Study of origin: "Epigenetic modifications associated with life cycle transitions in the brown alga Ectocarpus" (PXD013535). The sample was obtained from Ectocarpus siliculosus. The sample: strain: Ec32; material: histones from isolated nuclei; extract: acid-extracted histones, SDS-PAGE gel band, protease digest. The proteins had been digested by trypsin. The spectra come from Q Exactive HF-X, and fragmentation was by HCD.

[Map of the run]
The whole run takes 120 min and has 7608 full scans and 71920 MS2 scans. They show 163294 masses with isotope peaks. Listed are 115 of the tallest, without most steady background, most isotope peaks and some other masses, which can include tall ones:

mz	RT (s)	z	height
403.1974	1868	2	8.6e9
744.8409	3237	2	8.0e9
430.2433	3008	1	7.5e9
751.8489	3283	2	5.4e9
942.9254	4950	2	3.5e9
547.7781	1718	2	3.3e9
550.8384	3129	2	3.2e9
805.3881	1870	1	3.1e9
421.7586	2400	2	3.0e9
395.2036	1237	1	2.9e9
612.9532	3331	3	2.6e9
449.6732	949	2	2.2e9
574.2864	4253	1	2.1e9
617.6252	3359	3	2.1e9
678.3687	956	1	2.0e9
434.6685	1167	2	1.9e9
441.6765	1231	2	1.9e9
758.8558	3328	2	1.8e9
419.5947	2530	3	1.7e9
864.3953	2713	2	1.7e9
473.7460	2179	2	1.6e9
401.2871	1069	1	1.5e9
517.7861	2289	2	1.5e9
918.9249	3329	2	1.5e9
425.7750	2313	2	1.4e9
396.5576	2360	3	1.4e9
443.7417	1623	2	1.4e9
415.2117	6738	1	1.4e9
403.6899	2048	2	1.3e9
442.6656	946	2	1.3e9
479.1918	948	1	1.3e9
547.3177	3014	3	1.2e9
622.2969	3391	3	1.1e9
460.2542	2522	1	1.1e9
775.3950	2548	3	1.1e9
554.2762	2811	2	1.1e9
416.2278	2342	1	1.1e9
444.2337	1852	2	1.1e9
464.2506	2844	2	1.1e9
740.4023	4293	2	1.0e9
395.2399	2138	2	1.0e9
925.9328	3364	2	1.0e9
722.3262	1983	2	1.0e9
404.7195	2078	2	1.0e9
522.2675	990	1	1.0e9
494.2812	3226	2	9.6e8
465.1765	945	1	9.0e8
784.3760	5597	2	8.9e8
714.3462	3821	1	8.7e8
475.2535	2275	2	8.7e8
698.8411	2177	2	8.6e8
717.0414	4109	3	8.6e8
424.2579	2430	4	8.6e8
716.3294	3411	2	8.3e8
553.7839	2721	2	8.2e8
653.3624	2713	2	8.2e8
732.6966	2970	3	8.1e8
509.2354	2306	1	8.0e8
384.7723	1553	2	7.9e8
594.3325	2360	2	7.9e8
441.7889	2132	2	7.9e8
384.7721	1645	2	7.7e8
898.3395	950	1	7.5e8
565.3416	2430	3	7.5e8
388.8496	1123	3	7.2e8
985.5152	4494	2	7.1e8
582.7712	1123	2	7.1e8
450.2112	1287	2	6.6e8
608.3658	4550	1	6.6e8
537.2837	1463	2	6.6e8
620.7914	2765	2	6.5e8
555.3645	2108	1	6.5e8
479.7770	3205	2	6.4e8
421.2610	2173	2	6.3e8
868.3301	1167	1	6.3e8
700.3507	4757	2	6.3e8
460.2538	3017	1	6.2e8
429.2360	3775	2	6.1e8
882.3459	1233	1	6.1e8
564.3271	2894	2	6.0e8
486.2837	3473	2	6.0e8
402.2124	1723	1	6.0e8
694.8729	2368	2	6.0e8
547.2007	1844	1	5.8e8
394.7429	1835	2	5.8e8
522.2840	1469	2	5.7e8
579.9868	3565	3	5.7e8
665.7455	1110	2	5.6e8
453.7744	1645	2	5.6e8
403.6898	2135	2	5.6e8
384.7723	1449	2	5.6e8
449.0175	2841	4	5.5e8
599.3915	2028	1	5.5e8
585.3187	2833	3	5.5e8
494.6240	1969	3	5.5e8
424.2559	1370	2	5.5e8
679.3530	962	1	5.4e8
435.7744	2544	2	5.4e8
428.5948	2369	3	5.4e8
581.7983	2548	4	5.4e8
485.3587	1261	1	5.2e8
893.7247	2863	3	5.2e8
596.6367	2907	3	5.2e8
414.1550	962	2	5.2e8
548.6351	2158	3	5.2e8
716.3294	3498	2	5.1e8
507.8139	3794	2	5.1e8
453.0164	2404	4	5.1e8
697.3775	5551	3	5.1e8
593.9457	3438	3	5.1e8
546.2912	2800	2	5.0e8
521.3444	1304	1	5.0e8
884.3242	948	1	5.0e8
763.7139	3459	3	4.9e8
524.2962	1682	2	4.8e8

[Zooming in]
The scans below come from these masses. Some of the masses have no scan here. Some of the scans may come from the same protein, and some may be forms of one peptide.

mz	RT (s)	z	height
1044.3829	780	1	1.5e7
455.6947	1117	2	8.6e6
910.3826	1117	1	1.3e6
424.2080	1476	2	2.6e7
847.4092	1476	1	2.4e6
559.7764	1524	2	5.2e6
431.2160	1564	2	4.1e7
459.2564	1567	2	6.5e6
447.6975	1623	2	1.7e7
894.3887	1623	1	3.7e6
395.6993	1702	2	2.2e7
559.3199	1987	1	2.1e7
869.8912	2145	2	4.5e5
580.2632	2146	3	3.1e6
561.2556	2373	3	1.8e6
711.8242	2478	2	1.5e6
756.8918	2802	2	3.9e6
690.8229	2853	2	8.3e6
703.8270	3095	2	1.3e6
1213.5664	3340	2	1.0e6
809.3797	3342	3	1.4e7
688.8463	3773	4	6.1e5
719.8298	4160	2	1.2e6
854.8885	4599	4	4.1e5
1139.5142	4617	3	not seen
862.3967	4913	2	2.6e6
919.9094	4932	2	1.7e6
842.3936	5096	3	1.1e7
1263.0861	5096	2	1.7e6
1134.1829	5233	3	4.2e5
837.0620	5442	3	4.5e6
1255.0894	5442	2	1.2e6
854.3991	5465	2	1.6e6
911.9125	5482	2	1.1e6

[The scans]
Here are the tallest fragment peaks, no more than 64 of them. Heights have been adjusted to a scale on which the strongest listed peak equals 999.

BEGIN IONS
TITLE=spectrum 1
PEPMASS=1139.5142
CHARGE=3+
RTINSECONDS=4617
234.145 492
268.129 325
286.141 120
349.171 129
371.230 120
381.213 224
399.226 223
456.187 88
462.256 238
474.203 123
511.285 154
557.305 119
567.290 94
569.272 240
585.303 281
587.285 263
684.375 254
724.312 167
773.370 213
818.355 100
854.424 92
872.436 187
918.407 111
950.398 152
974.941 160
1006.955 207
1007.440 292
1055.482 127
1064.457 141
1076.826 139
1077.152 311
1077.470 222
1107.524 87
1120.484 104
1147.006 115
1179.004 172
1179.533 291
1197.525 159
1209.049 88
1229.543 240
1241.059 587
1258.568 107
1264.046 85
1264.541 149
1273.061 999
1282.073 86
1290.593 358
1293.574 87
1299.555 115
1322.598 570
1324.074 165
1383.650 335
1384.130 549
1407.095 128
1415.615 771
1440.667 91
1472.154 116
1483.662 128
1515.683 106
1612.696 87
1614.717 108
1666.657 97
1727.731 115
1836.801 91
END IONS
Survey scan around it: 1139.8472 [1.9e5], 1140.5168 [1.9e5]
Fragment matches: [(234.145, "y(2)+"), (268.129, "internal PTS-H2O"), (286.141, "internal PTS"), (349.171, "y(3)+"), (399.226, "internal PTSL"), (456.187, "b(5)-H2O+"), (462.256, "y(4)+"), (474.203, "b(5)+"), (569.272, "b(6)-H2O+"), (585.303, "internal PTSLW"), (587.285, "b(6)+"), (684.375, "internal PTSLWV"), (724.312, "y(6)+"), (773.370, "b(7)+"), (854.424, "b(8)-H2O+"), (872.436, "b(8)+"), (918.407, "y(17)-CH4SO++"), (950.398, "y(17)++"), (1006.955, "y(18)++"), (1064.457, "y(19)++"), (1076.826, "y(29)+++"), (1077.152, "y(29)+++ isotope"), (1179.004, "y(21)++"), (1229.543, "y(22)++"), (1241.059, "y(23)-CH4SO++"), (1264.046, "y(23)-H2O++"), (1264.541, "y(23)-NH3++"), (1273.061, "y(23)++"), (1290.593, "y(24)-CH4SO++"), (1322.598, "y(24)++"), (1407.095, "y(25)-NH3++"), (1415.615, "y(25)++"), (1472.154, "y(26)++"), (1515.683, "y(27)++"), (1614.717, "y(29)++"), (1727.731, "y(15)+")]
Match: GMPTSLWVSTTQDLGDDM[Oxidation]TANLRADM[Oxidation]DIDSK, confident
Protein: Adhesin domain-containing protein (Esi_0024_0144, D8LJ91)

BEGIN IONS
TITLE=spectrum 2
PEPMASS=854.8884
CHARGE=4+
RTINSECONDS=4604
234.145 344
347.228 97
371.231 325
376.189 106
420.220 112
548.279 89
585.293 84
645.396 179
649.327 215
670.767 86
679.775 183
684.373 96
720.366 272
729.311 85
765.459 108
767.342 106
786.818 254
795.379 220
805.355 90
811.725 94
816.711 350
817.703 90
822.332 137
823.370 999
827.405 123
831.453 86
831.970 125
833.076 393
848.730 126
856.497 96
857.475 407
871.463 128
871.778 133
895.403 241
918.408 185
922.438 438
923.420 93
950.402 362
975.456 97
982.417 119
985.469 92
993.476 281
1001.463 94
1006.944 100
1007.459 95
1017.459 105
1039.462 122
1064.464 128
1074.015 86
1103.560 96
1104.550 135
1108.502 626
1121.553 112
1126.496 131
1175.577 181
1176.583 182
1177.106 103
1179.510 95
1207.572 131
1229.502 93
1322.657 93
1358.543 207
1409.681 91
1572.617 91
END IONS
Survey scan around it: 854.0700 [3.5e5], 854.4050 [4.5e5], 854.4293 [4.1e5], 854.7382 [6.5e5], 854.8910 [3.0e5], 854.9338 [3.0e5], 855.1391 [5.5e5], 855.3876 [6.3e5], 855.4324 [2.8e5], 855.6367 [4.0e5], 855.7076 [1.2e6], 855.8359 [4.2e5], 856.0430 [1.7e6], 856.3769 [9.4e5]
Same neutral mass as scan 1, at another charge and at about the same time. Shared peaks include that scan's y(2)+, y(17)++, y(18)++ and y(19)++.
Fragment matches: [(234.145, "y(2)+"), (822.332, "y(7)-NH3+"), (918.408, "y(17)-CH4SO++"), (950.402, "y(17)++"), (1006.944, "y(18)++"), (1064.464, "y(19)++")]
Match: GMPTSLWVSTTQDLGDDM[Oxidation]TANLRADM[Oxidation]DIDSK, tentative
Protein: Adhesin domain-containing protein (Esi_0024_0144, D8LJ91), if the peptide is right

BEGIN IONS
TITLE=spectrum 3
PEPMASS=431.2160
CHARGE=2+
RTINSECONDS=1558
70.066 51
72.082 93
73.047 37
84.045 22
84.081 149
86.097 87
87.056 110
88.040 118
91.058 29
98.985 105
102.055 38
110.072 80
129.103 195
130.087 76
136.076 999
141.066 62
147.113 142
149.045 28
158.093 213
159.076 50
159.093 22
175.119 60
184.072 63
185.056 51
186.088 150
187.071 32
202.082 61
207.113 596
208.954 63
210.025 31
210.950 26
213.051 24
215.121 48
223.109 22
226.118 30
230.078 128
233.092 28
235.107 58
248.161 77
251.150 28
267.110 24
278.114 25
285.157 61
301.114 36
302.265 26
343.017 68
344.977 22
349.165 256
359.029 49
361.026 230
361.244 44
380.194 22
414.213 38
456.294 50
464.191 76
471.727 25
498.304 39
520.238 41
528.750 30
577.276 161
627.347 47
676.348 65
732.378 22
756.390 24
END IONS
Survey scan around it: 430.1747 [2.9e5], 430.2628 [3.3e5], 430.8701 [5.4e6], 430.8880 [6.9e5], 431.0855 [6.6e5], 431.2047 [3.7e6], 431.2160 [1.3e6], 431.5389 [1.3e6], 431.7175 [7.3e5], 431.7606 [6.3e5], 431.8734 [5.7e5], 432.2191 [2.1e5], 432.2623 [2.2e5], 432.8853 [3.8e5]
Fragment matches: [(72.082, "immonium V"), (86.097, "immonium L/I"), (87.056, "a(1)+"), (88.040, "immonium D"), (158.093, "a(2)+"), (186.088, "b(2)+"), (285.157, "b(3)+"), (349.165, "y(2)+"), (464.191, "y(3)+"), (577.276, "y(4)+"), (676.348, "y(5)+")]
Match: NAVIDC[Carbamidomethyl]R[Methyl], tentative
Protein: Adhesin domain-containing protein (Esi_0024_0144, D8LJ91), if the peptide is right

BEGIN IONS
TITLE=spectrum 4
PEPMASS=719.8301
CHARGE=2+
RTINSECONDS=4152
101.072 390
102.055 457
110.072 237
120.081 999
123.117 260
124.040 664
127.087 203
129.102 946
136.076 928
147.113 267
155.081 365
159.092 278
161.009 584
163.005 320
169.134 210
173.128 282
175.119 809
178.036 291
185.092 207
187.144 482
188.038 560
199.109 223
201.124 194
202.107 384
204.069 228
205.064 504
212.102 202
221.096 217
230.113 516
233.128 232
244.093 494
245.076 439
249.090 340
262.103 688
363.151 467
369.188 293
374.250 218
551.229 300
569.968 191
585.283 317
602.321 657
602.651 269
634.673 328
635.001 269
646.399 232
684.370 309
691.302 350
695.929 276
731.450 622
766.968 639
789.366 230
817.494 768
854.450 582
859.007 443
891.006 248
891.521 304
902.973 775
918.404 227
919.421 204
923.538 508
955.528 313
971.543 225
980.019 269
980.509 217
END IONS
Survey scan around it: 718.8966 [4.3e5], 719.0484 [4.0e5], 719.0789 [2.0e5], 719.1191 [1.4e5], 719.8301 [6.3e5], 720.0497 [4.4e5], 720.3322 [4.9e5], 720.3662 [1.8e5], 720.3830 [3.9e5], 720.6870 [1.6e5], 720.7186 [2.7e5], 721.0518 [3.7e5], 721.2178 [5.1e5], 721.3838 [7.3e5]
Fragment matches: [(101.072, "immonium Q"), (159.092, "immonium W"), (205.064, "b(2)+"), (244.093, "y(2)-H2O+"), (245.076, "y(2)-NH3+"), (262.103, "y(2)+"), (363.151, "y(3)+"), (551.229, "y(5)+"), (789.366, "b(7)+")]
Match: GM[Oxidation]PTSLWVSTTQD, leaning
Protein: Adhesin domain-containing protein (Esi_0024_0144, D8LJ91), if the peptide is right

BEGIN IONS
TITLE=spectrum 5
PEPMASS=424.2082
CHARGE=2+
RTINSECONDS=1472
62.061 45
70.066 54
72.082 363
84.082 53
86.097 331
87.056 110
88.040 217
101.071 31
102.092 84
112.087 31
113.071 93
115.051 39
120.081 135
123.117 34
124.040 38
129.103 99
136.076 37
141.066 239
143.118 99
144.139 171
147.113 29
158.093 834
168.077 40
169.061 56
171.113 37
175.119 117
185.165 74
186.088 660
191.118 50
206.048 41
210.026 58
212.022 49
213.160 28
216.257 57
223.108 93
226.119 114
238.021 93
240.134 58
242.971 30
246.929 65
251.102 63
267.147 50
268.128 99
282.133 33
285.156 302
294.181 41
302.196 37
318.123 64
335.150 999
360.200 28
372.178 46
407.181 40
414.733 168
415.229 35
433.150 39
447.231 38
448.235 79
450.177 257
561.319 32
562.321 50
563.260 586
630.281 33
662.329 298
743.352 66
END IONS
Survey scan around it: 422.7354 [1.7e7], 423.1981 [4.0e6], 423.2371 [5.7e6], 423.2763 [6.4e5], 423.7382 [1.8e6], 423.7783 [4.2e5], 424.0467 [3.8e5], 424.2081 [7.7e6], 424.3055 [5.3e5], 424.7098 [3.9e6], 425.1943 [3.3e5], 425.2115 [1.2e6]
Fragment matches: [(72.082, "immonium V"), (86.097, "immonium L/I"), (87.056, "a(1)+"), (88.040, "immonium D"), (112.087, "immonium R-NH3"), (143.118, "internal AV-CO"), (158.093, "a(2)+"), (168.077, "b(2)-H2O+"), (169.061, "b(2)-NH3+"), (171.113, "internal AV"), (175.119, "y(1)+"), (185.165, "internal VI-CO"), (186.088, "b(2)+"), (213.160, "internal VI"), (267.147, "b(3)-H2O+"), (268.128, "b(3)-NH3+"), (282.133, "y(4)++"), (285.156, "b(3)+"), (318.123, "y(2)-NH3+"), (335.150, "y(2)+"), (433.150, "y(3)-NH3+"), (450.177, "y(3)+"), (563.260, "y(4)+"), (662.329, "y(5)+")]
Match: NAVIDC[Carbamidomethyl]R, fairly confident
Protein: Adhesin domain-containing protein (Esi_0024_0144, D8LJ91)

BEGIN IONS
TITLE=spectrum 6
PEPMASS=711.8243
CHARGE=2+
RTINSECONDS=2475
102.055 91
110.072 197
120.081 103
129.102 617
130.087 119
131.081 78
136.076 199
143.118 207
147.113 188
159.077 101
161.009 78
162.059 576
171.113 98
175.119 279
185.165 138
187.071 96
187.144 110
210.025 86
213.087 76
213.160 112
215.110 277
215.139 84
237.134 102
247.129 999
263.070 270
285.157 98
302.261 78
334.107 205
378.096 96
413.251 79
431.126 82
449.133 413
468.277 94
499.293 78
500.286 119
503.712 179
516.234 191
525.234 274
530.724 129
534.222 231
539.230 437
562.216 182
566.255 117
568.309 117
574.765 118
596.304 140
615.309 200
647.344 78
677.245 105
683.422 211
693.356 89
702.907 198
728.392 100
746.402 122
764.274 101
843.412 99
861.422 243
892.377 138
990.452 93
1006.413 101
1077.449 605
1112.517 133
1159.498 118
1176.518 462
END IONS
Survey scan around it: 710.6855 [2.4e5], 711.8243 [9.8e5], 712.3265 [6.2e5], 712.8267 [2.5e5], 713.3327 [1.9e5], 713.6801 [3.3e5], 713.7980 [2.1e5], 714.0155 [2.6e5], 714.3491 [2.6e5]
Fragment matches: [(143.118, "internal AV-CO"), (159.077, "a(2)+"), (171.113, "internal AV"), (185.165, "internal VI-CO"), (187.071, "b(2)+"), (213.160, "internal VI"), (247.129, "y(2)+"), (263.070, "internal DM[Oxidation]"), (285.157, "internal NAV"), (334.107, "b(3)+"), (378.096, "internal DM[Oxidation]D"), (413.251, "internal KNAV"), (431.126, "b(4)-H2O+"), (449.133, "b(4)+"), (503.712, "b(9)++"), (534.222, "a(5)+"), (539.230, "b(10)++"), (562.216, "b(5)+"), (677.245, "b(6)+"), (728.392, "y(7)-H2O+"), (746.402, "y(7)+"), (764.274, "b(7)+"), (843.412, "y(8)-H2O+"), (861.422, "y(8)+"), (892.377, "b(8)+"), (1006.413, "b(9)+"), (1077.449, "b(10)+"), (1112.517, "b(11)-CH4SO+"), (1159.498, "b(11)-NH3+"), (1176.518, "b(11)+")]
Match: ADM[Oxidation]DIDSKNAVID, confident
Protein: Adhesin domain-containing protein (Esi_0024_0144, D8LJ91)

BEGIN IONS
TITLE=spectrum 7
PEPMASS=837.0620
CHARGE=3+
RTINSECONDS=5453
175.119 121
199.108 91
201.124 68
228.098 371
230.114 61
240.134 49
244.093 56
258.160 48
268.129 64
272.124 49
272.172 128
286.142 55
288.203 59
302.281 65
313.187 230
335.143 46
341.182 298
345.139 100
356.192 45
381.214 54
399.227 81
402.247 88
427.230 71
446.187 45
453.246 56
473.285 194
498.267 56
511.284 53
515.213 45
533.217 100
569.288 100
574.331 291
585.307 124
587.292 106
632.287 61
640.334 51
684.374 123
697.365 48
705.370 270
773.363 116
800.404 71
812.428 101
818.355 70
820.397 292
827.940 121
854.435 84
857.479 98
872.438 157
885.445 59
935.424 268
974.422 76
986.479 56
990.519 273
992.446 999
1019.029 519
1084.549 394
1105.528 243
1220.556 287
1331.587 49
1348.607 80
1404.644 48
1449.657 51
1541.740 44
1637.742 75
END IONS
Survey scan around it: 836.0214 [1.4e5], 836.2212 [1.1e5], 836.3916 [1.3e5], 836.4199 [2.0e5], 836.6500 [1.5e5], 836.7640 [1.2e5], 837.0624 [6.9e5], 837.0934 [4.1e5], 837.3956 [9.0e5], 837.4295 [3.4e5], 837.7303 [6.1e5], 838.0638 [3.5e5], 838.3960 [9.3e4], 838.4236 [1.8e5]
Fragment matches: [(175.119, "y(1)+"), (199.108, "internal PT"), (201.124, "internal SL"), (230.114, "internal TQ"), (244.093, "internal QD"), (288.203, "y(2)+"), (345.139, "internal TQD"), (399.227, "internal PTSL"), (402.247, "y(3)+"), (446.187, "internal TTQD"), (473.285, "y(4)+"), (574.331, "y(5)+"), (585.307, "internal PTSLW"), (684.374, "internal PTSLWV"), (705.370, "y(6)+"), (773.363, "b(7)+"), (820.397, "y(7)+"), (872.438, "b(8)+"), (935.424, "y(8)+"), (992.446, "y(9)+"), (1105.528, "y(10)+"), (1220.556, "y(11)+"), (1331.587, "y(12)-NH3+"), (1348.607, "y(12)+"), (1404.644, "b(13)+"), (1449.657, "y(13)+"), (1637.742, "y(15)+")]
Match: GMPTSLWVSTTQDLGDDMTANLR, confident
Protein: Adhesin domain-containing protein (Esi_0024_0144, D8LJ91)

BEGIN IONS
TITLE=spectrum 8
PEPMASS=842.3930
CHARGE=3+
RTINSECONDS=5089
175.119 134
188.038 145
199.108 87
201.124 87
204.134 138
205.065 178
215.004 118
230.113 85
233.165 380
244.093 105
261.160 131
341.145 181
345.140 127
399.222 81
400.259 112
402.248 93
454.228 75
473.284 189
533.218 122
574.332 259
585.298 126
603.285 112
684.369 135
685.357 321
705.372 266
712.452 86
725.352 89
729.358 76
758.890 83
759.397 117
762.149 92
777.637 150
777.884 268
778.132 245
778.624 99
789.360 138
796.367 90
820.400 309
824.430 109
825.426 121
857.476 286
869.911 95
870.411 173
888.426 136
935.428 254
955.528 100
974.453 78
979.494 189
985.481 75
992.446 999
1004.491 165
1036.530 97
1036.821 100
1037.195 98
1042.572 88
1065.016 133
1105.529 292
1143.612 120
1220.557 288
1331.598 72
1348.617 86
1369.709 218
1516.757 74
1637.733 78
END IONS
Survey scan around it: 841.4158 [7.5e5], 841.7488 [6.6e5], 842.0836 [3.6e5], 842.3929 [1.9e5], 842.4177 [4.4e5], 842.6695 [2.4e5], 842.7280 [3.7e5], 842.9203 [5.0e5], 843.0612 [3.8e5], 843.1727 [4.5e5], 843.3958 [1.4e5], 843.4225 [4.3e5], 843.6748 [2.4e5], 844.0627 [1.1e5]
Compared with scan 7, this peptide measures about 15.99 Da heavier. Shared peaks include scan 7's y(6)+, y(7)+, y(8)+, y(9)+, y(10)+, y(11)+, y(12)+ and y(15)+. Shifted by that mass: scan 7's b(7)+ to 789.360, b(8)+ to 888.426.
Fragment matches: [(175.119, "y(1)+"), (199.108, "internal PT"), (201.124, "internal SL"), (205.065, "b(2)+"), (230.113, "internal TQ"), (244.093, "internal QD"), (345.140, "internal TQD"), (399.222, "internal PTSL"), (402.248, "y(3)+"), (473.284, "y(4)+"), (574.332, "y(5)+"), (603.285, "b(6)+"), (684.369, "internal PTSLWV"), (705.372, "y(6)+"), (789.360, "b(7)+"), (820.400, "y(7)+"), (824.430, "b(8)-CH4SO+"), (870.411, "b(8)-H2O+"), (888.426, "b(8)+"), (935.428, "y(8)+"), (992.446, "y(9)+"), (1105.529, "y(10)+"), (1220.557, "y(11)+"), (1331.598, "y(12)-NH3+"), (1348.617, "y(12)+"), (1637.733, "y(15)+")]
Match: GM[Oxidation]PTSLWVSTTQDLGDDMTANLR, confident
Protein: Adhesin domain-containing protein (Esi_0024_0144, D8LJ91)

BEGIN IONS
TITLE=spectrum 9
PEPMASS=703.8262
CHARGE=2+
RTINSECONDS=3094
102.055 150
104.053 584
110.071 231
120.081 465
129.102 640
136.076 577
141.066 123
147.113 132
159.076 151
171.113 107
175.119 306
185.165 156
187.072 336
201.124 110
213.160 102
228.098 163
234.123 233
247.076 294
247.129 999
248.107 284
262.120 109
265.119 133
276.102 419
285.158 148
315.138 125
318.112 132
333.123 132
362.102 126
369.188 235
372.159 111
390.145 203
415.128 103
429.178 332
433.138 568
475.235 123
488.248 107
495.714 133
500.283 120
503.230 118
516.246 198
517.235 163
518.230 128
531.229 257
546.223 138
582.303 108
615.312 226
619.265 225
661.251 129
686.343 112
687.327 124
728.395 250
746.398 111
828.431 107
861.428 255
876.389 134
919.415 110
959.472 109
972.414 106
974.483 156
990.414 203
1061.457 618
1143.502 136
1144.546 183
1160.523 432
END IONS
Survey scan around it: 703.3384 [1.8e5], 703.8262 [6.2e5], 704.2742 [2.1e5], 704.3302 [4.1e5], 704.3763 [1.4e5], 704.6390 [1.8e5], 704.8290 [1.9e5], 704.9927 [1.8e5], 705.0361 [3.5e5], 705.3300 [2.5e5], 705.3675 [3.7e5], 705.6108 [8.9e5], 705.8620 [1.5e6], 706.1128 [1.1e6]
Relative to scan 6, the neutral mass is about 16.00 Da lighter. Recurring here: that scan's b(2)+, y(2)+, y(7)+ and y(8)+. Shifted by that mass: scan 6's b(3)+ to 318.112, b(4)+ to 433.138, b(5)+ to 546.223, b(6)+ to 661.251, b(9)+ to 990.414.
Fragment matches: [(104.053, "immonium M"), (159.076, "a(2)+"), (171.113, "internal AV"), (185.165, "internal VI-CO"), (187.072, "b(2)+"), (213.160, "internal VI"), (247.076, "internal DM"), (247.129, "y(2)+"), (285.158, "internal NAV"), (318.112, "b(3)+"), (362.102, "internal DMD"), (415.128, "b(4)-H2O+"), (433.138, "b(4)+"), (495.714, "b(9)++"), (518.230, "a(5)+"), (531.229, "b(10)++"), (546.223, "b(5)+"), (661.251, "b(6)+"), (728.395, "y(7)-H2O+"), (746.398, "y(7)+"), (861.428, "y(8)+"), (972.414, "b(9)-H2O+"), (990.414, "b(9)+"), (1061.457, "b(10)+"), (1143.502, "b(11)-NH3+"), (1160.523, "b(11)+")]
Match: ADMDIDSKNAVID, confident
Protein: Adhesin domain-containing protein (Esi_0024_0144, D8LJ91)

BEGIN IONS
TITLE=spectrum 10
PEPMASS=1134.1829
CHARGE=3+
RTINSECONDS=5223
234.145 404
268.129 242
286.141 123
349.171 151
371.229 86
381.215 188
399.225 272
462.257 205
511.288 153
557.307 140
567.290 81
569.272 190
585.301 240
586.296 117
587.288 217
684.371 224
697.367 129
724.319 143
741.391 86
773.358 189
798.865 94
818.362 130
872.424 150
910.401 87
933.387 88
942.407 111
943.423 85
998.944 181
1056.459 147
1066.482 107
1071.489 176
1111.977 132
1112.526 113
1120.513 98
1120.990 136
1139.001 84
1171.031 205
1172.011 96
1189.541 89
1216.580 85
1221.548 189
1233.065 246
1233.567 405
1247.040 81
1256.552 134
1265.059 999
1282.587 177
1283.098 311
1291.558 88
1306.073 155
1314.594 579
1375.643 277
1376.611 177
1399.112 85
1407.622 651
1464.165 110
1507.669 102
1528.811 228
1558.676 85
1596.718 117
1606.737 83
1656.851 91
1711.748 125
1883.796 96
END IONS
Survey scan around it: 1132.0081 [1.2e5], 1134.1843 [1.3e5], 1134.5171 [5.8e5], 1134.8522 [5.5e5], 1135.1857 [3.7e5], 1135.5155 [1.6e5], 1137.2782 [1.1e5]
Against scan 1, the neutral mass is about 15.99 Da lighter. The peaks in common include scan 1's b(6)+, b(7)+, b(8)+, y(2)+, y(3)+, y(4)+ and y(6)+. Shifted by that mass, divided by the ion's charge: scan 1's y(15)+ to 1711.748, y(17)++ to 942.407, y(18)++ to 998.944, y(19)++ to 1056.459, y(21)++ to 1171.031.
Fragment matches: [(234.145, "y(2)+"), (268.129, "internal PTS-H2O"), (286.141, "internal PTS"), (349.171, "y(3)+"), (399.225, "internal PTSL"), (462.257, "y(4)+"), (569.272, "b(6)-H2O+"), (585.301, "internal PTSLW"), (587.288, "b(6)+"), (684.371, "internal PTSLWV"), (724.319, "y(6)+"), (773.358, "b(7)+"), (798.865, "y(14)++"), (872.424, "b(8)+"), (933.387, "y(17)-H2O++"), (942.407, "y(17)++"), (998.944, "y(18)++"), (1056.459, "y(19)++"), (1066.482, "y(9)+"), (1071.489, "y(29)+++"), (1111.977, "y(20)-NH3++"), (1120.513, "y(20)++"), (1171.031, "y(21)++"), (1189.541, "y(22)-CH4SO++"), (1221.548, "y(22)++"), (1256.552, "y(23)-NH3++"), (1265.059, "y(23)++"), (1282.587, "y(24)-CH4SO++"), (1283.098, "y(24)-CH4SO++ isotope"), (1306.073, "y(24)-NH3++"), (1314.594, "y(24)++"), (1399.112, "y(25)-NH3++"), (1407.622, "y(25)++"), (1464.165, "y(26)++"), (1507.669, "y(27)++"), (1596.718, "y(14)+"), (1606.737, "y(29)++"), (1711.748, "y(15)+"), (1883.796, "y(17)+")]
Match: GMPTSLWVSTTQDLGDDMTANLRADM[Oxidation]DIDSK, confident
Protein: Adhesin domain-containing protein (Esi_0024_0144, D8LJ91)

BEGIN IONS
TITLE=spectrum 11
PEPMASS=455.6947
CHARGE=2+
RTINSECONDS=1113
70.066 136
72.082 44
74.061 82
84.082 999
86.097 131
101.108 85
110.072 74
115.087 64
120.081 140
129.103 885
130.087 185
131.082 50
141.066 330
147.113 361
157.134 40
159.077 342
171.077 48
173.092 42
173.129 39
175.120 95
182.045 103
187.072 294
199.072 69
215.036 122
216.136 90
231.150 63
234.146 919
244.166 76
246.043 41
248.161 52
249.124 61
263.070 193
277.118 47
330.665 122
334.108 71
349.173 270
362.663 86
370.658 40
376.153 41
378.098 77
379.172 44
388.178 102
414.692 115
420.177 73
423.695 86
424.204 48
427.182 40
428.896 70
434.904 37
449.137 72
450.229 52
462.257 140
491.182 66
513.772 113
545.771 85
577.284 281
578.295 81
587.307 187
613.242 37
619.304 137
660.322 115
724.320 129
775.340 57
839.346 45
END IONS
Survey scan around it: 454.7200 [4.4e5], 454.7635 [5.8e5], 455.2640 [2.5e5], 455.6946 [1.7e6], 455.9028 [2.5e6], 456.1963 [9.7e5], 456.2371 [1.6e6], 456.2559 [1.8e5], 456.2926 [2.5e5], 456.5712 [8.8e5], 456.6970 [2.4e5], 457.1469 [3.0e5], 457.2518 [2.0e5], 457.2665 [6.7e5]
Compared with scan 6, this peptide measures about 512.26 Da lighter. Recurring here: scan 6's b(2)+, b(3)+ and b(4)+. Moved by the same mass: that scan's y(7)+ to 234.146 (y(2)+ here), y(8)+ to 349.173 (y(3)+ here).
Fragment matches: [(84.082, "immonium K-NH3"), (86.097, "immonium L/I"), (101.108, "immonium K"), (129.103, "y(1)-H2O+"), (130.087, "y(1)-NH3+"), (147.113, "y(1)+"), (159.077, "a(2)+"), (187.072, "b(2)+"), (216.136, "y(2)-H2O+"), (234.146, "y(2)+"), (330.665, "y(6)-CH4SO++"), (334.108, "b(3)+"), (349.173, "y(3)+"), (362.663, "y(6)++"), (376.153, "internal M[Oxidation]DI"), (378.098, "internal DM[Oxidation]D"), (388.178, "y(7)-CH4SO++"), (420.177, "y(7)++"), (423.695, "precursor-CH4SO++"), (449.137, "b(4)+"), (462.257, "y(4)+"), (491.182, "internal DM[Oxidation]DI"), (577.284, "y(5)+"), (660.322, "y(6)-CH4SO+"), (724.320, "y(6)+"), (839.346, "y(7)+")]
Match: ADM[Oxidation]DIDSK, confident
Protein: Adhesin domain-containing protein (Esi_0024_0144, D8LJ91)

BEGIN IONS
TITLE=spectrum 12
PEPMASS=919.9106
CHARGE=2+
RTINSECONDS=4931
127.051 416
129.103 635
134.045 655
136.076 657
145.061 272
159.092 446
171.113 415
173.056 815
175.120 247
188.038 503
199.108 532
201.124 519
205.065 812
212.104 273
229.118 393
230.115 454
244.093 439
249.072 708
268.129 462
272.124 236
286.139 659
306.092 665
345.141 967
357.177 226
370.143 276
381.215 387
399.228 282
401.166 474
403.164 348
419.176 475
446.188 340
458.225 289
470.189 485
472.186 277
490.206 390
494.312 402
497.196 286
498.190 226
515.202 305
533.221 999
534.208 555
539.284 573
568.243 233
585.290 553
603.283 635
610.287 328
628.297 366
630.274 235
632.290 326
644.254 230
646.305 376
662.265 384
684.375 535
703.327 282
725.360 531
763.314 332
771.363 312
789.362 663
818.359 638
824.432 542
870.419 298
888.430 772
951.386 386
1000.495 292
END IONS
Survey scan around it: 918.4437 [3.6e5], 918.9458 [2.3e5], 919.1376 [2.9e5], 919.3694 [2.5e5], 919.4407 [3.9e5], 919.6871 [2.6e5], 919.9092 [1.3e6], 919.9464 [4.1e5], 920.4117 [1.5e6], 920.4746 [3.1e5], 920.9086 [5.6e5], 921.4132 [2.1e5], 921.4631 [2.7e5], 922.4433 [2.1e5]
Against scan 8, the neutral mass is about 686.35 Da lighter. The peaks in common include that scan's b(2)+, b(6)+, b(7)+ and b(8)+. Moved by the same mass: that scan's y(7)+ to 134.045 (y(1)+ here), y(8)+ to 249.072 (y(2)+ here), y(9)+ to 306.092 (y(3)+ here), y(10)+ to 419.176 (y(4)+ here), y(11)+ to 534.208 (y(5)+ here).
Fragment matches: [(134.045, "y(1)+"), (159.092, "immonium W"), (205.065, "b(2)+"), (249.072, "y(2)+"), (268.129, "internal PTS-H2O"), (286.139, "internal PTS"), (306.092, "y(3)+"), (345.141, "internal TQD"), (357.177, "internal QDL"), (399.228, "internal PTSL"), (401.166, "y(4)-H2O+"), (403.164, "b(4)+"), (419.176, "y(4)+"), (446.188, "internal TTQD"), (458.225, "internal TQDL"), (472.186, "b(5)-H2O+"), (534.208, "y(5)+"), (539.284, "b(6)-CH4SO+"), (603.283, "b(6)+"), (644.254, "y(6)-H2O+"), (662.265, "y(6)+"), (684.375, "internal PTSLWV"), (725.360, "b(7)-CH4SO+"), (763.314, "y(7)+"), (789.362, "b(7)+"), (824.432, "b(8)-CH4SO+"), (870.419, "b(8)-H2O+"), (888.430, "b(8)+"), (951.386, "y(9)+")]
Match: GM[Oxidation]PTSLWVSTTQDLGDD, confident
Protein: Adhesin domain-containing protein (Esi_0024_0144, D8LJ91)

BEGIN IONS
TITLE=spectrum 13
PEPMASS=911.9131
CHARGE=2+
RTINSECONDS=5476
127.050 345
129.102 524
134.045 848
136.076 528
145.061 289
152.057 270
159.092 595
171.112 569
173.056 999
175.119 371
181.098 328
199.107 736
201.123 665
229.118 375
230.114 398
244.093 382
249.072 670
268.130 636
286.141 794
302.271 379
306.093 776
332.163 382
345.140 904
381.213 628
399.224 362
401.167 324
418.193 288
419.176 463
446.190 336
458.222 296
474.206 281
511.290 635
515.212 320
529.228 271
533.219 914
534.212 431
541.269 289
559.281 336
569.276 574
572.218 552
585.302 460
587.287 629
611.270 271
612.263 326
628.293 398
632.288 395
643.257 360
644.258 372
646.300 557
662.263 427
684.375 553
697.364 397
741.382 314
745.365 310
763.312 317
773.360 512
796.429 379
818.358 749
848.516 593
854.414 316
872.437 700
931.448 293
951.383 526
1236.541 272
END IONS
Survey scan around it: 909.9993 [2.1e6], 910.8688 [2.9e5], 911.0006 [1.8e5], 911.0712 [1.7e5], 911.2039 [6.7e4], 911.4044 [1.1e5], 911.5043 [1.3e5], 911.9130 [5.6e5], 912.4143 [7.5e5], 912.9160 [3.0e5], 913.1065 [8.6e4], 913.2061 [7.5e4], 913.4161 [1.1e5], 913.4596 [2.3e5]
Relative to scan 12, this peptide measures about 16.00 Da lighter. Recurring here: scan 12's y(1)+, y(2)+, y(3)+, y(4)+, y(6)+, y(7)+ and y(9)+. Shifted by that mass: scan 12's b(6)+ to 587.287, b(7)+ to 773.360, b(8)+ to 872.437.
Fragment matches: [(134.045, "y(1)+"), (159.092, "immonium W"), (249.072, "y(2)+"), (268.130, "internal PTS-H2O"), (286.141, "internal PTS"), (306.093, "y(3)+"), (345.140, "internal TQD"), (399.224, "internal PTSL"), (401.167, "y(4)-H2O+"), (418.193, "internal STTQ"), (419.176, "y(4)+"), (446.190, "internal TTQD"), (458.222, "internal TQDL"), (474.206, "b(5)+"), (569.276, "b(6)-H2O+"), (585.302, "internal PTSLW"), (587.287, "b(6)+"), (644.258, "y(6)-H2O+"), (662.263, "y(6)+"), (684.375, "internal PTSLWV"), (763.312, "y(7)+"), (773.360, "b(7)+"), (872.437, "b(8)+"), (951.383, "y(9)+"), (1236.541, "y(11)+")]
Match: GMPTSLWVSTTQDLGDD, confident
Protein: Adhesin domain-containing protein (Esi_0024_0144, D8LJ91)

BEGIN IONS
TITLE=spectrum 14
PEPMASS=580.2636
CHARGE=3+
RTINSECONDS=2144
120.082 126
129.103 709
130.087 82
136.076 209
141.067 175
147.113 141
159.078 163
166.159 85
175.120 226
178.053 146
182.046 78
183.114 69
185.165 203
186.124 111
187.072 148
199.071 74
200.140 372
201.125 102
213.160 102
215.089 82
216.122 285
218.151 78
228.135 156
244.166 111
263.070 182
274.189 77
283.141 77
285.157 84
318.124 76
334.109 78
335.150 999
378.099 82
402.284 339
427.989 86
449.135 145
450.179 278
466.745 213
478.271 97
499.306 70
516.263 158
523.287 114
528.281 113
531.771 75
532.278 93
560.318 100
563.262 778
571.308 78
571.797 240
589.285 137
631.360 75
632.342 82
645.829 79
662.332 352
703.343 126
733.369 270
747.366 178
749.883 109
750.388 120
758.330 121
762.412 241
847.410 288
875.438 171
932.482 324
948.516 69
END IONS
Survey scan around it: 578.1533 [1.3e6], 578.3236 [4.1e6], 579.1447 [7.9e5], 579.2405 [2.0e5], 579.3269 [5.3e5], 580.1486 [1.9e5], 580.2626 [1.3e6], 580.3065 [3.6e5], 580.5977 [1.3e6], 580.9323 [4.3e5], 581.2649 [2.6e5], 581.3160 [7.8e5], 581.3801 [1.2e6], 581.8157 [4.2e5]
Compared with scan 6, this peptide measures about 316.13 Da heavier. The peaks in common include scan 6's b(2)+, b(3)+ and b(4)+. Shifted by that mass: scan 6's y(2)+ to 563.262 (y(4)+ here).
Fragment matches: [(159.078, "a(2)+"), (175.120, "y(1)+"), (187.072, "b(2)+"), (285.157, "internal NAV"), (318.124, "y(2)-NH3+"), (334.109, "b(3)+"), (335.150, "y(2)+"), (378.099, "internal DM[Oxidation]D"), (449.135, "b(4)+"), (450.179, "y(3)+"), (531.771, "y(9)++"), (563.262, "y(4)+"), (589.285, "y(10)++"), (645.829, "y(11)++"), (662.332, "y(5)+"), (703.343, "y(12)++"), (733.369, "y(6)+"), (847.410, "y(7)+")]
Match: ADM[Oxidation]DIDSKNAVIDC[Carbamidomethyl]R, confident
Protein: Adhesin domain-containing protein (Esi_0024_0144, D8LJ91)

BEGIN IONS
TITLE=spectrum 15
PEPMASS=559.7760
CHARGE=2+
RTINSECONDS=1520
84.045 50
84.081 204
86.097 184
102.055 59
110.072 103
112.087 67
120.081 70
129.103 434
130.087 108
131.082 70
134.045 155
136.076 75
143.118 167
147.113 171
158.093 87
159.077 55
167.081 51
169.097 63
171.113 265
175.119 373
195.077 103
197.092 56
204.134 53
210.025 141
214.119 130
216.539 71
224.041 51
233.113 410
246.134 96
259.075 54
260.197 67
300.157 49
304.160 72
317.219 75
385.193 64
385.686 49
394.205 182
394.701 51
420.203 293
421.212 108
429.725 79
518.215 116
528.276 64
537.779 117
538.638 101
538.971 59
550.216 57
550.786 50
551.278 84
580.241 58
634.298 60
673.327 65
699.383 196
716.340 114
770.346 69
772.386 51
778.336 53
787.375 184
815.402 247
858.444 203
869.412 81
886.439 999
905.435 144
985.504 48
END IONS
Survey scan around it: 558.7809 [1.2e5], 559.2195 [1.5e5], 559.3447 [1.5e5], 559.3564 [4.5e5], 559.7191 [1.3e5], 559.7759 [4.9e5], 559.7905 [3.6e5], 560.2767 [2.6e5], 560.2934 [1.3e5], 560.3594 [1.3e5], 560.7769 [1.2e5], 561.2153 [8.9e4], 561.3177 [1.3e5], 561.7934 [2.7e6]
Fragment matches: [(112.087, "immonium R-NH3"), (134.045, "y(1)+"), (197.092, "b(2)-NH3+"), (214.119, "b(2)+"), (233.113, "y(2)+"), (716.340, "b(7)+"), (815.402, "b(8)+"), (858.444, "a(9)+"), (869.412, "b(9)-NH3+"), (886.439, "b(9)+"), (905.435, "y(9)+"), (985.504, "b(10)+")]
Match: VNSGRDSVAVD, confident
Protein: Adhesin domain-containing protein (Esi_0024_0144, D8LJ91)

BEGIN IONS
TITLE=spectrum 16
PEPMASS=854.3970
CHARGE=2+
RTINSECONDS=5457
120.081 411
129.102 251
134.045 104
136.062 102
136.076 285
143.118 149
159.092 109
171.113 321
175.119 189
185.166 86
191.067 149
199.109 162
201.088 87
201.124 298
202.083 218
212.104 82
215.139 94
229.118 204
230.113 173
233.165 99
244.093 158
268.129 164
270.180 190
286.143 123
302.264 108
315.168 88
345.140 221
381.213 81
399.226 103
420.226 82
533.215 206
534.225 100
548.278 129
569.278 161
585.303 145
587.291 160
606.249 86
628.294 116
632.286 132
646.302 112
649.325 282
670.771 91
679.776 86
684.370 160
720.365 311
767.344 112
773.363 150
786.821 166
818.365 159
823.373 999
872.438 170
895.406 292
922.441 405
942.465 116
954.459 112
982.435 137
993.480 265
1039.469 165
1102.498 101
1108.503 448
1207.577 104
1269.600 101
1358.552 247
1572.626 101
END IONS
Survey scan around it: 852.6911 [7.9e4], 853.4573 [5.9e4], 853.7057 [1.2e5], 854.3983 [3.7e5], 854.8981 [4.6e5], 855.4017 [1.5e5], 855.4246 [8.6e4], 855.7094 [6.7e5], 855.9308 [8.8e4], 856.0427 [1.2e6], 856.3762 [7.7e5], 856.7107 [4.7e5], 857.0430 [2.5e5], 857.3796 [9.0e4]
Relative to scan 13, the neutral mass is about 115.03 Da lighter. Recurring here: that scan's b(6)+, b(7)+, b(8)+ and y(1)+. Moved by the same mass: scan 13's y(3)+ to 191.067 (y(2)+ here).
Fragment matches: [(134.045, "y(1)+"), (159.092, "immonium W"), (191.067, "y(2)+"), (286.143, "y(3)-H2O+"), (569.278, "b(6)-H2O+"), (587.291, "b(6)+"), (773.363, "b(7)+"), (818.365, "y(8)-H2O+"), (872.438, "b(8)+")]
Match: GMPTSLWVSTTQDLGD, leaning
Protein: Adhesin domain-containing protein (Esi_0024_0144, D8LJ91), if the peptide is right

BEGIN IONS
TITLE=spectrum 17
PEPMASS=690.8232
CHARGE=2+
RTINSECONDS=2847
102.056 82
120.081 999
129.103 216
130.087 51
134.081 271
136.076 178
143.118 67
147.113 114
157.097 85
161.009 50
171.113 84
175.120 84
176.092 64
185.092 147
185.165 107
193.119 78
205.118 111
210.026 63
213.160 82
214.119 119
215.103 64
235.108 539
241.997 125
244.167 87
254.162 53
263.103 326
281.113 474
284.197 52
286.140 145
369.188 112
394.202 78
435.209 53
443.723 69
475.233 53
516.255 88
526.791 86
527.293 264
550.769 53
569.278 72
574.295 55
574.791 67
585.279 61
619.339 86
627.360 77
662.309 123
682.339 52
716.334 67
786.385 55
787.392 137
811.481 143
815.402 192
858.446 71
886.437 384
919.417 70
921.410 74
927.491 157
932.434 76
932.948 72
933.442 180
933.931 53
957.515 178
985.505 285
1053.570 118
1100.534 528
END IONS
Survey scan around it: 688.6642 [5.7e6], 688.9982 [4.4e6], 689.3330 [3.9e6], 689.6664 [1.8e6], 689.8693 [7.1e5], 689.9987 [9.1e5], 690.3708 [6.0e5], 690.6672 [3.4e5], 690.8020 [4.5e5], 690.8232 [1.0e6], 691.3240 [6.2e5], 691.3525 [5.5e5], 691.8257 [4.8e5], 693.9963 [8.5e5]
Relative to scan 15, the neutral mass is about 262.09 Da heavier. Recurring here: scan 15's b(2)+, b(7)+, b(8)+, b(9)+ and b(10)+.
Fragment matches: [(120.081, "immonium F"), (214.119, "b(2)+"), (263.103, "y(2)-H2O+"), (281.113, "y(2)+"), (286.140, "internal AVD"), (435.209, "b(9)-NH3++"), (443.723, "b(9)++"), (550.769, "b(11)++"), (716.334, "b(7)+"), (815.402, "b(8)+"), (858.446, "a(9)+"), (886.437, "b(9)+"), (957.515, "a(10)+"), (985.505, "b(10)+"), (1100.534, "b(11)+")]
Match: VNSGRDSVAVDFD, confident
Protein: Adhesin domain-containing protein (Esi_0024_0144, D8LJ91)

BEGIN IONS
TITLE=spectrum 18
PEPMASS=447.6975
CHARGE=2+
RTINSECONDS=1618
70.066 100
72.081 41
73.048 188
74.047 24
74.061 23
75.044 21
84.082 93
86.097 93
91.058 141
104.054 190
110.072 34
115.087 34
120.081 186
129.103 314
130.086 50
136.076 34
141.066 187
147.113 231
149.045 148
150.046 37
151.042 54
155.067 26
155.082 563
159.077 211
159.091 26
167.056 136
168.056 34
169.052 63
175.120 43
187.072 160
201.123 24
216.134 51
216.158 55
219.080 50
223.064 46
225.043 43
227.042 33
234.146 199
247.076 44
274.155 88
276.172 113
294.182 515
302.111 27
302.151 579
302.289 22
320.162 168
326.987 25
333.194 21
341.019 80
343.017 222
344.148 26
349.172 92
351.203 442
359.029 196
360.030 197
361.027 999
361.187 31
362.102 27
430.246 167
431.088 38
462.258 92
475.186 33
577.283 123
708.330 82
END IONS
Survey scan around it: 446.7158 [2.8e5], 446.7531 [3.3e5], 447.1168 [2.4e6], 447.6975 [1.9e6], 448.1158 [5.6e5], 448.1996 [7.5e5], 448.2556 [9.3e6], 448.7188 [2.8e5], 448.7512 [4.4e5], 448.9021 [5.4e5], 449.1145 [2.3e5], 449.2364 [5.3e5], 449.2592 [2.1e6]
Compared with scan 11, this peptide measures about 15.99 Da lighter. The peaks in common include that scan's b(2)+, y(1)+, y(2)+, y(3)+, y(4)+ and y(5)+. Shifted by that mass: that scan's y(6)+ to 708.330.
Fragment matches: [(84.082, "immonium K-NH3"), (86.097, "immonium L/I"), (104.054, "immonium M"), (129.103, "y(1)-H2O+"), (130.086, "y(1)-NH3+"), (147.113, "y(1)+"), (159.077, "a(2)+"), (187.072, "b(2)+"), (216.134, "y(2)-H2O+"), (234.146, "y(2)+"), (349.172, "y(3)+"), (462.258, "y(4)+"), (577.283, "y(5)+"), (708.330, "y(6)+")]
Match: ADMDIDSK, confident
Protein: Adhesin domain-containing protein (Esi_0024_0144, D8LJ91)

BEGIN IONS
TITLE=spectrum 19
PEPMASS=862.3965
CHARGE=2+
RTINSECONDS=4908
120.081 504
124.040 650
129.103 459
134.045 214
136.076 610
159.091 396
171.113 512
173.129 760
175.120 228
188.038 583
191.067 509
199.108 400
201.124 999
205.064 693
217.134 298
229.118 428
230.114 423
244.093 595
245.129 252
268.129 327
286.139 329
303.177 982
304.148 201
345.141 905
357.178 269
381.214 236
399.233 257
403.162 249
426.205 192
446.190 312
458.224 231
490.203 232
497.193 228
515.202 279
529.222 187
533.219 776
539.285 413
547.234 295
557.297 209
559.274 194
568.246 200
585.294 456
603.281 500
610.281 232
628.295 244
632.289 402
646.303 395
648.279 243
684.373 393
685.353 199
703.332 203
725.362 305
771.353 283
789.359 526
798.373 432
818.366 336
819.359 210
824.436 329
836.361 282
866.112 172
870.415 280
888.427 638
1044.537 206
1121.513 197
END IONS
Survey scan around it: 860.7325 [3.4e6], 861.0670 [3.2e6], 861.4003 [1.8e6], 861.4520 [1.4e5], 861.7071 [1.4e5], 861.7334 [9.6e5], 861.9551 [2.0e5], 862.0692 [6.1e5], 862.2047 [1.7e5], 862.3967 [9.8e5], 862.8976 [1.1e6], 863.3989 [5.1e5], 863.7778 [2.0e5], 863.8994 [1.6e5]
Compared with scan 12, the neutral mass is about 115.03 Da lighter. Shared peaks include scan 12's b(2)+, b(4)+, b(6)+, b(7)+, b(8)+ and y(1)+. Moved by the same mass: scan 12's y(3)+ to 191.067 (y(2)+ here), y(4)+ to 304.148 (y(3)+ here), y(6)+ to 547.234 (y(5)+ here), y(7)+ to 648.279 (y(6)+ here), y(9)+ to 836.361 (y(8)+ here).
Fragment matches: [(134.045, "y(1)+"), (159.091, "immonium W"), (191.067, "y(2)+"), (205.064, "b(2)+"), (286.139, "y(3)-H2O+"), (304.148, "y(3)+"), (345.141, "internal TQD"), (357.178, "internal QDL"), (403.162, "b(4)+"), (446.190, "internal TTQD"), (458.224, "internal TQDL"), (490.203, "b(5)+"), (529.222, "y(5)-H2O+"), (539.285, "b(6)-CH4SO+"), (547.234, "y(5)+"), (603.281, "b(6)+"), (648.279, "y(6)+"), (684.373, "internal PTSLWV"), (725.362, "b(7)-CH4SO+"), (771.353, "b(7)-H2O+"), (789.359, "b(7)+"), (836.361, "y(8)+"), (870.415, "b(8)-H2O+"), (888.427, "b(8)+"), (1121.513, "y(10)+")]
Match: GM[Oxidation]PTSLWVSTTQDLGD, confident
Protein: Adhesin domain-containing protein (Esi_0024_0144, D8LJ91)

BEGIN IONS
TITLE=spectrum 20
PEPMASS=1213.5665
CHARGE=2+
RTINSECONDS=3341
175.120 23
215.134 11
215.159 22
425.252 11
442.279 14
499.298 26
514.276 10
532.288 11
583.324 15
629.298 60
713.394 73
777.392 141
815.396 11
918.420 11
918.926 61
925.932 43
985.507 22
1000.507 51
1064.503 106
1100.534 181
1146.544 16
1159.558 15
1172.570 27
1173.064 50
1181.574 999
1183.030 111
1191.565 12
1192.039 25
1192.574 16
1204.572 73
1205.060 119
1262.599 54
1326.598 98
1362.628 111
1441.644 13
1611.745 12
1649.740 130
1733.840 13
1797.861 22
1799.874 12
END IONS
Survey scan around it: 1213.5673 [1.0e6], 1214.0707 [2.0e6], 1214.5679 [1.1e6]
Against scan 17, this peptide measures about 1045.49 Da heavier. Shared peaks include that scan's b(8)+, b(10)+ and b(11)+. Moved by the same mass: scan 17's y(2)+ to 1326.598 (y(12)+ here).
Fragment matches: [(175.120, "y(1)+"), (425.252, "y(4)-NH3+"), (442.279, "y(4)+"), (514.276, "b(5)+"), (629.298, "b(6)+"), (713.394, "y(7)-CH4SO+"), (777.392, "y(7)+"), (815.396, "b(8)+"), (985.507, "b(10)+"), (1000.507, "y(10)-CH4SO+"), (1064.503, "y(10)+"), (1100.534, "b(11)+"), (1181.574, "precursor-CH4SO++"), (1204.572, "precursor-H2O++"), (1205.060, "precursor-NH3++"), (1262.599, "y(12)-CH4SO+"), (1326.598, "y(12)+"), (1362.628, "b(13)+"), (1441.644, "y(13)+"), (1611.745, "y(15)+"), (1649.740, "b(16)+"), (1733.840, "y(17)-CH4SO+"), (1797.861, "y(17)+")]
Match: VNSGRDSVAVDFDTADSTM[Oxidation]GPLR, fairly confident
Protein: Adhesin domain-containing protein (Esi_0024_0144, D8LJ91)

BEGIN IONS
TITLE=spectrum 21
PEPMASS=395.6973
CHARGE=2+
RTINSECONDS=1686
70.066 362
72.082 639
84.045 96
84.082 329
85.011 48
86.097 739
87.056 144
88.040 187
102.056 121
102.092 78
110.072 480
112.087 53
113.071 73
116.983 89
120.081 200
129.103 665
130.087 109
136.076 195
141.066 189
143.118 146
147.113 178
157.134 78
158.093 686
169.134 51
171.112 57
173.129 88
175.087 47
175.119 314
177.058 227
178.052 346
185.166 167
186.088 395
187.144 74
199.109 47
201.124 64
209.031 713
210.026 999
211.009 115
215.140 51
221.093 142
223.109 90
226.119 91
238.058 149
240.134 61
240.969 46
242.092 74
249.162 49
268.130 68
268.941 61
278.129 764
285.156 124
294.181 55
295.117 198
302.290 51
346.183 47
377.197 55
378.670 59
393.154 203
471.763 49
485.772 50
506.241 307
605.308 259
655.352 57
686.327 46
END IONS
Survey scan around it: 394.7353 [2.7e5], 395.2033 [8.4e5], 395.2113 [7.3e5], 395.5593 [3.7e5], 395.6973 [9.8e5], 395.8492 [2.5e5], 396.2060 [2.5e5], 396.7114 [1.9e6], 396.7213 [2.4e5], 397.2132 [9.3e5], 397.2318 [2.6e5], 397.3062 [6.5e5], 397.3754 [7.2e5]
Relative to scan 5, the neutral mass is about 57.02 Da lighter. Shared peaks include that scan's b(2)+, b(3)+ and y(1)+. Shifted by that mass: scan 5's y(2)+ to 278.129, y(3)+ to 393.154, y(4)+ to 506.241, y(5)+ to 605.308.
Fragment matches: [(72.082, "immonium V"), (86.097, "immonium L/I"), (87.056, "a(1)+"), (88.040, "immonium D"), (112.087, "immonium R-NH3"), (158.093, "a(2)+"), (175.119, "y(1)+"), (186.088, "b(2)+"), (268.130, "b(3)-NH3+"), (278.129, "y(2)+"), (285.156, "b(3)+"), (393.154, "y(3)+"), (506.241, "y(4)+"), (605.308, "y(5)+")]
Match: NAVIDCR, confident
Protein: Adhesin domain-containing protein (Esi_0024_0144, D8LJ91)

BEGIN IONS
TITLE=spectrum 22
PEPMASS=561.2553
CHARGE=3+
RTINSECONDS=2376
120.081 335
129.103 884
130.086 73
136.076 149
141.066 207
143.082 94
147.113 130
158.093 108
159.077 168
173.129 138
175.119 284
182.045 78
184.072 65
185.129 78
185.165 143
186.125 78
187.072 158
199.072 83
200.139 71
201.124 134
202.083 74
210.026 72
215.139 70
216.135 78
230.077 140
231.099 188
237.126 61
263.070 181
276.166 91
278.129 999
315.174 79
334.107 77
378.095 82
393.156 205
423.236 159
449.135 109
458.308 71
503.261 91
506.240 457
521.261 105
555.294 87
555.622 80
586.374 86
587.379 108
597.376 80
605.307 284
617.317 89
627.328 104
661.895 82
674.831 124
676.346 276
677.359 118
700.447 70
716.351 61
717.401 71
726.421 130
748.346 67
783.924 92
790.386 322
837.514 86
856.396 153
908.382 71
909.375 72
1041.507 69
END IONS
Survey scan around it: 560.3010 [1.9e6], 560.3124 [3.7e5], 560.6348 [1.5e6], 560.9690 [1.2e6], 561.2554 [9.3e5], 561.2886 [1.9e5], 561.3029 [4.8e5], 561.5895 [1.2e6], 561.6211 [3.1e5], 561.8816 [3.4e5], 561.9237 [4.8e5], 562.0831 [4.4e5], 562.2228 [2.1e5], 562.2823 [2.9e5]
Against scan 14, the neutral mass is about 57.02 Da lighter. Shared peaks include that scan's b(2)+, b(3)+, b(4)+ and y(1)+. Shifted by that mass: that scan's y(2)+ to 278.129, y(3)+ to 393.156, y(4)+ to 506.240, y(5)+ to 605.307, y(6)+ to 676.346.
Fragment matches: [(158.093, "y(1)-NH3+"), (159.077, "a(2)+"), (175.119, "y(1)+"), (187.072, "b(2)+"), (278.129, "y(2)+"), (334.107, "b(3)+"), (378.095, "internal DM[Oxidation]D"), (393.156, "y(3)+"), (449.135, "b(4)+"), (503.261, "y(9)++"), (506.240, "y(4)+"), (605.307, "y(5)+"), (617.317, "y(11)++"), (674.831, "y(12)++"), (676.346, "y(6)+"), (716.351, "y(13)-CH4SO++"), (748.346, "y(13)++"), (790.386, "y(7)+")]
Match: ADM[Oxidation]DIDSKNAVIDCR, confident
Protein: Adhesin domain-containing protein (Esi_0024_0144, D8LJ91)

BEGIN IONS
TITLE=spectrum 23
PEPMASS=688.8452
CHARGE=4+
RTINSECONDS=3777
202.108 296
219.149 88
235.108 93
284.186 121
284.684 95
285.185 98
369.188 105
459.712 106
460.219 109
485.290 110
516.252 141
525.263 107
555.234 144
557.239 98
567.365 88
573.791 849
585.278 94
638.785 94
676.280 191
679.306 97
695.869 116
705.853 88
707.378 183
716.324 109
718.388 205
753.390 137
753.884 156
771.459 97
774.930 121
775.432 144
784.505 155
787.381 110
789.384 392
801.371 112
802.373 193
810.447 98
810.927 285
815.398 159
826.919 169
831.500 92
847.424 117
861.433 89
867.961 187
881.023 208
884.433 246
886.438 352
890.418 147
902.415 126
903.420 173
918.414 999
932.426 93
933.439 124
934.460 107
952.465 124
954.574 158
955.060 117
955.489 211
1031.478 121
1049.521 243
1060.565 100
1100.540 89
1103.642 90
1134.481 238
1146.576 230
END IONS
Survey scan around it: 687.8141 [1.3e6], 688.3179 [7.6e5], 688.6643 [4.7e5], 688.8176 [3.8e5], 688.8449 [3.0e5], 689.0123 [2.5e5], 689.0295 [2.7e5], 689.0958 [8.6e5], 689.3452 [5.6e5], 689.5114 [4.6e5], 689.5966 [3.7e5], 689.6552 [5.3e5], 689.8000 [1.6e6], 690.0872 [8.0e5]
Against scan 17, this peptide measures about 1371.72 Da heavier. The peaks in common include that scan's b(7)+, b(8)+, b(9)+ and b(11)+.
Fragment matches: [(695.869, "y(13)++"), (716.324, "b(7)+"), (753.390, "y(14)++"), (784.505, "y(7)+"), (815.398, "b(8)+"), (826.919, "y(15)++"), (884.433, "y(16)++"), (886.438, "b(9)+"), (1100.540, "b(11)+"), (1103.642, "y(10)+")]
Match: VNSGRDSVAVDFDTADSTMGPLRITK, fairly confident
Protein: Adhesin domain-containing protein (Esi_0024_0144, D8LJ91)

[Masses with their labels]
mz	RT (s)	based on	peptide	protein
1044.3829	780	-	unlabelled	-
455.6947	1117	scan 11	ADM[Oxidation]DIDSK	Adhesin domain-containing protein (D8LJ91)
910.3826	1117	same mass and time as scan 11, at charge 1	ADM[Oxidation]DIDSK	Adhesin domain-containing protein (D8LJ91)
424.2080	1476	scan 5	NAVIDC[Carbamidomethyl]R	Adhesin domain-containing protein (D8LJ91)
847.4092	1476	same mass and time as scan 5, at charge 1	NAVIDC[Carbamidomethyl]R	Adhesin domain-containing protein (D8LJ91)
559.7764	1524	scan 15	VNSGRDSVAVD	Adhesin domain-containing protein (D8LJ91)
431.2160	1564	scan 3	NAVIDC[Carbamidomethyl]R[Methyl] (uncertain)	Adhesin domain-containing protein (D8LJ91), if the peptide is right
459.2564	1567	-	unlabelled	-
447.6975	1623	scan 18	ADMDIDSK	Adhesin domain-containing protein (D8LJ91)
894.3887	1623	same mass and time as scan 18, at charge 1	ADMDIDSK	Adhesin domain-containing protein (D8LJ91)
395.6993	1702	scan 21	NAVIDCR	Adhesin domain-containing protein (D8LJ91)
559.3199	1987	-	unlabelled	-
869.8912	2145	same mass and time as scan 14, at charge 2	ADM[Oxidation]DIDSKNAVIDC[Carbamidomethyl]R	Adhesin domain-containing protein (D8LJ91)
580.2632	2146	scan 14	ADM[Oxidation]DIDSKNAVIDC[Carbamidomethyl]R	Adhesin domain-containing protein (D8LJ91)
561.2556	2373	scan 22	ADM[Oxidation]DIDSKNAVIDCR	Adhesin domain-containing protein (D8LJ91)
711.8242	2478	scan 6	ADM[Oxidation]DIDSKNAVID	Adhesin domain-containing protein (D8LJ91)
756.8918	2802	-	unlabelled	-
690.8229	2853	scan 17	VNSGRDSVAVDFD	Adhesin domain-containing protein (D8LJ91)
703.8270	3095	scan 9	ADMDIDSKNAVID	Adhesin domain-containing protein (D8LJ91)
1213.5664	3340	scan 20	VNSGRDSVAVDFDTADSTM[Oxidation]GPLR	Adhesin domain-containing protein (D8LJ91)
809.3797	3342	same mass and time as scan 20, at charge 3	VNSGRDSVAVDFDTADSTM[Oxidation]GPLR	Adhesin domain-containing protein (D8LJ91)
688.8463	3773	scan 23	VNSGRDSVAVDFDTADSTMGPLRITK	Adhesin domain-containing protein (D8LJ91)
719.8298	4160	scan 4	GM[Oxidation]PTSLWVSTTQD (uncertain)	Adhesin domain-containing protein (D8LJ91), if the peptide is right
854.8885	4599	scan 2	GMPTSLWVSTTQDLGDDM[Oxidation]TANLRADM[Oxidation]DIDSK (uncertain)	Adhesin domain-containing protein (D8LJ91), if the peptide is right
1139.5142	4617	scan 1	GMPTSLWVSTTQDLGDDM[Oxidation]TANLRADM[Oxidation]DIDSK	Adhesin domain-containing protein (D8LJ91)
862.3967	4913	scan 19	GM[Oxidation]PTSLWVSTTQDLGD	Adhesin domain-containing protein (D8LJ91)
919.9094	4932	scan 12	GM[Oxidation]PTSLWVSTTQDLGDD	Adhesin domain-containing protein (D8LJ91)
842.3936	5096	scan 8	GM[Oxidation]PTSLWVSTTQDLGDDMTANLR	Adhesin domain-containing protein (D8LJ91)
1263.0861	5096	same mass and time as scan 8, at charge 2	GM[Oxidation]PTSLWVSTTQDLGDDMTANLR	Adhesin domain-containing protein (D8LJ91)
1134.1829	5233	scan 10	GMPTSLWVSTTQDLGDDMTANLRADM[Oxidation]DIDSK	Adhesin domain-containing protein (D8LJ91)
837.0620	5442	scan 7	GMPTSLWVSTTQDLGDDMTANLR	Adhesin domain-containing protein (D8LJ91)
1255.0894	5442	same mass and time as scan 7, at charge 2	GMPTSLWVSTTQDLGDDMTANLR	Adhesin domain-containing protein (D8LJ91)
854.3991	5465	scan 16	GMPTSLWVSTTQDLGD (uncertain)	Adhesin domain-containing protein (D8LJ91), if the peptide is right
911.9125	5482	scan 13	GMPTSLWVSTTQDLGDD	Adhesin domain-containing protein (D8LJ91)

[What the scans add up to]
- Scans 1, 5, 6, 7, 8, 9, 10, 11, 12, 13, 14, 15, 17, 18, 19, 20, 21, 22 and 23: 12 peptides of Adhesin domain-containing protein (Esi_0024_0144, D8LJ91). These scans cover residues 99-162 of its 292 residues. Scans 2, 3, 4 and 16 may belong here too.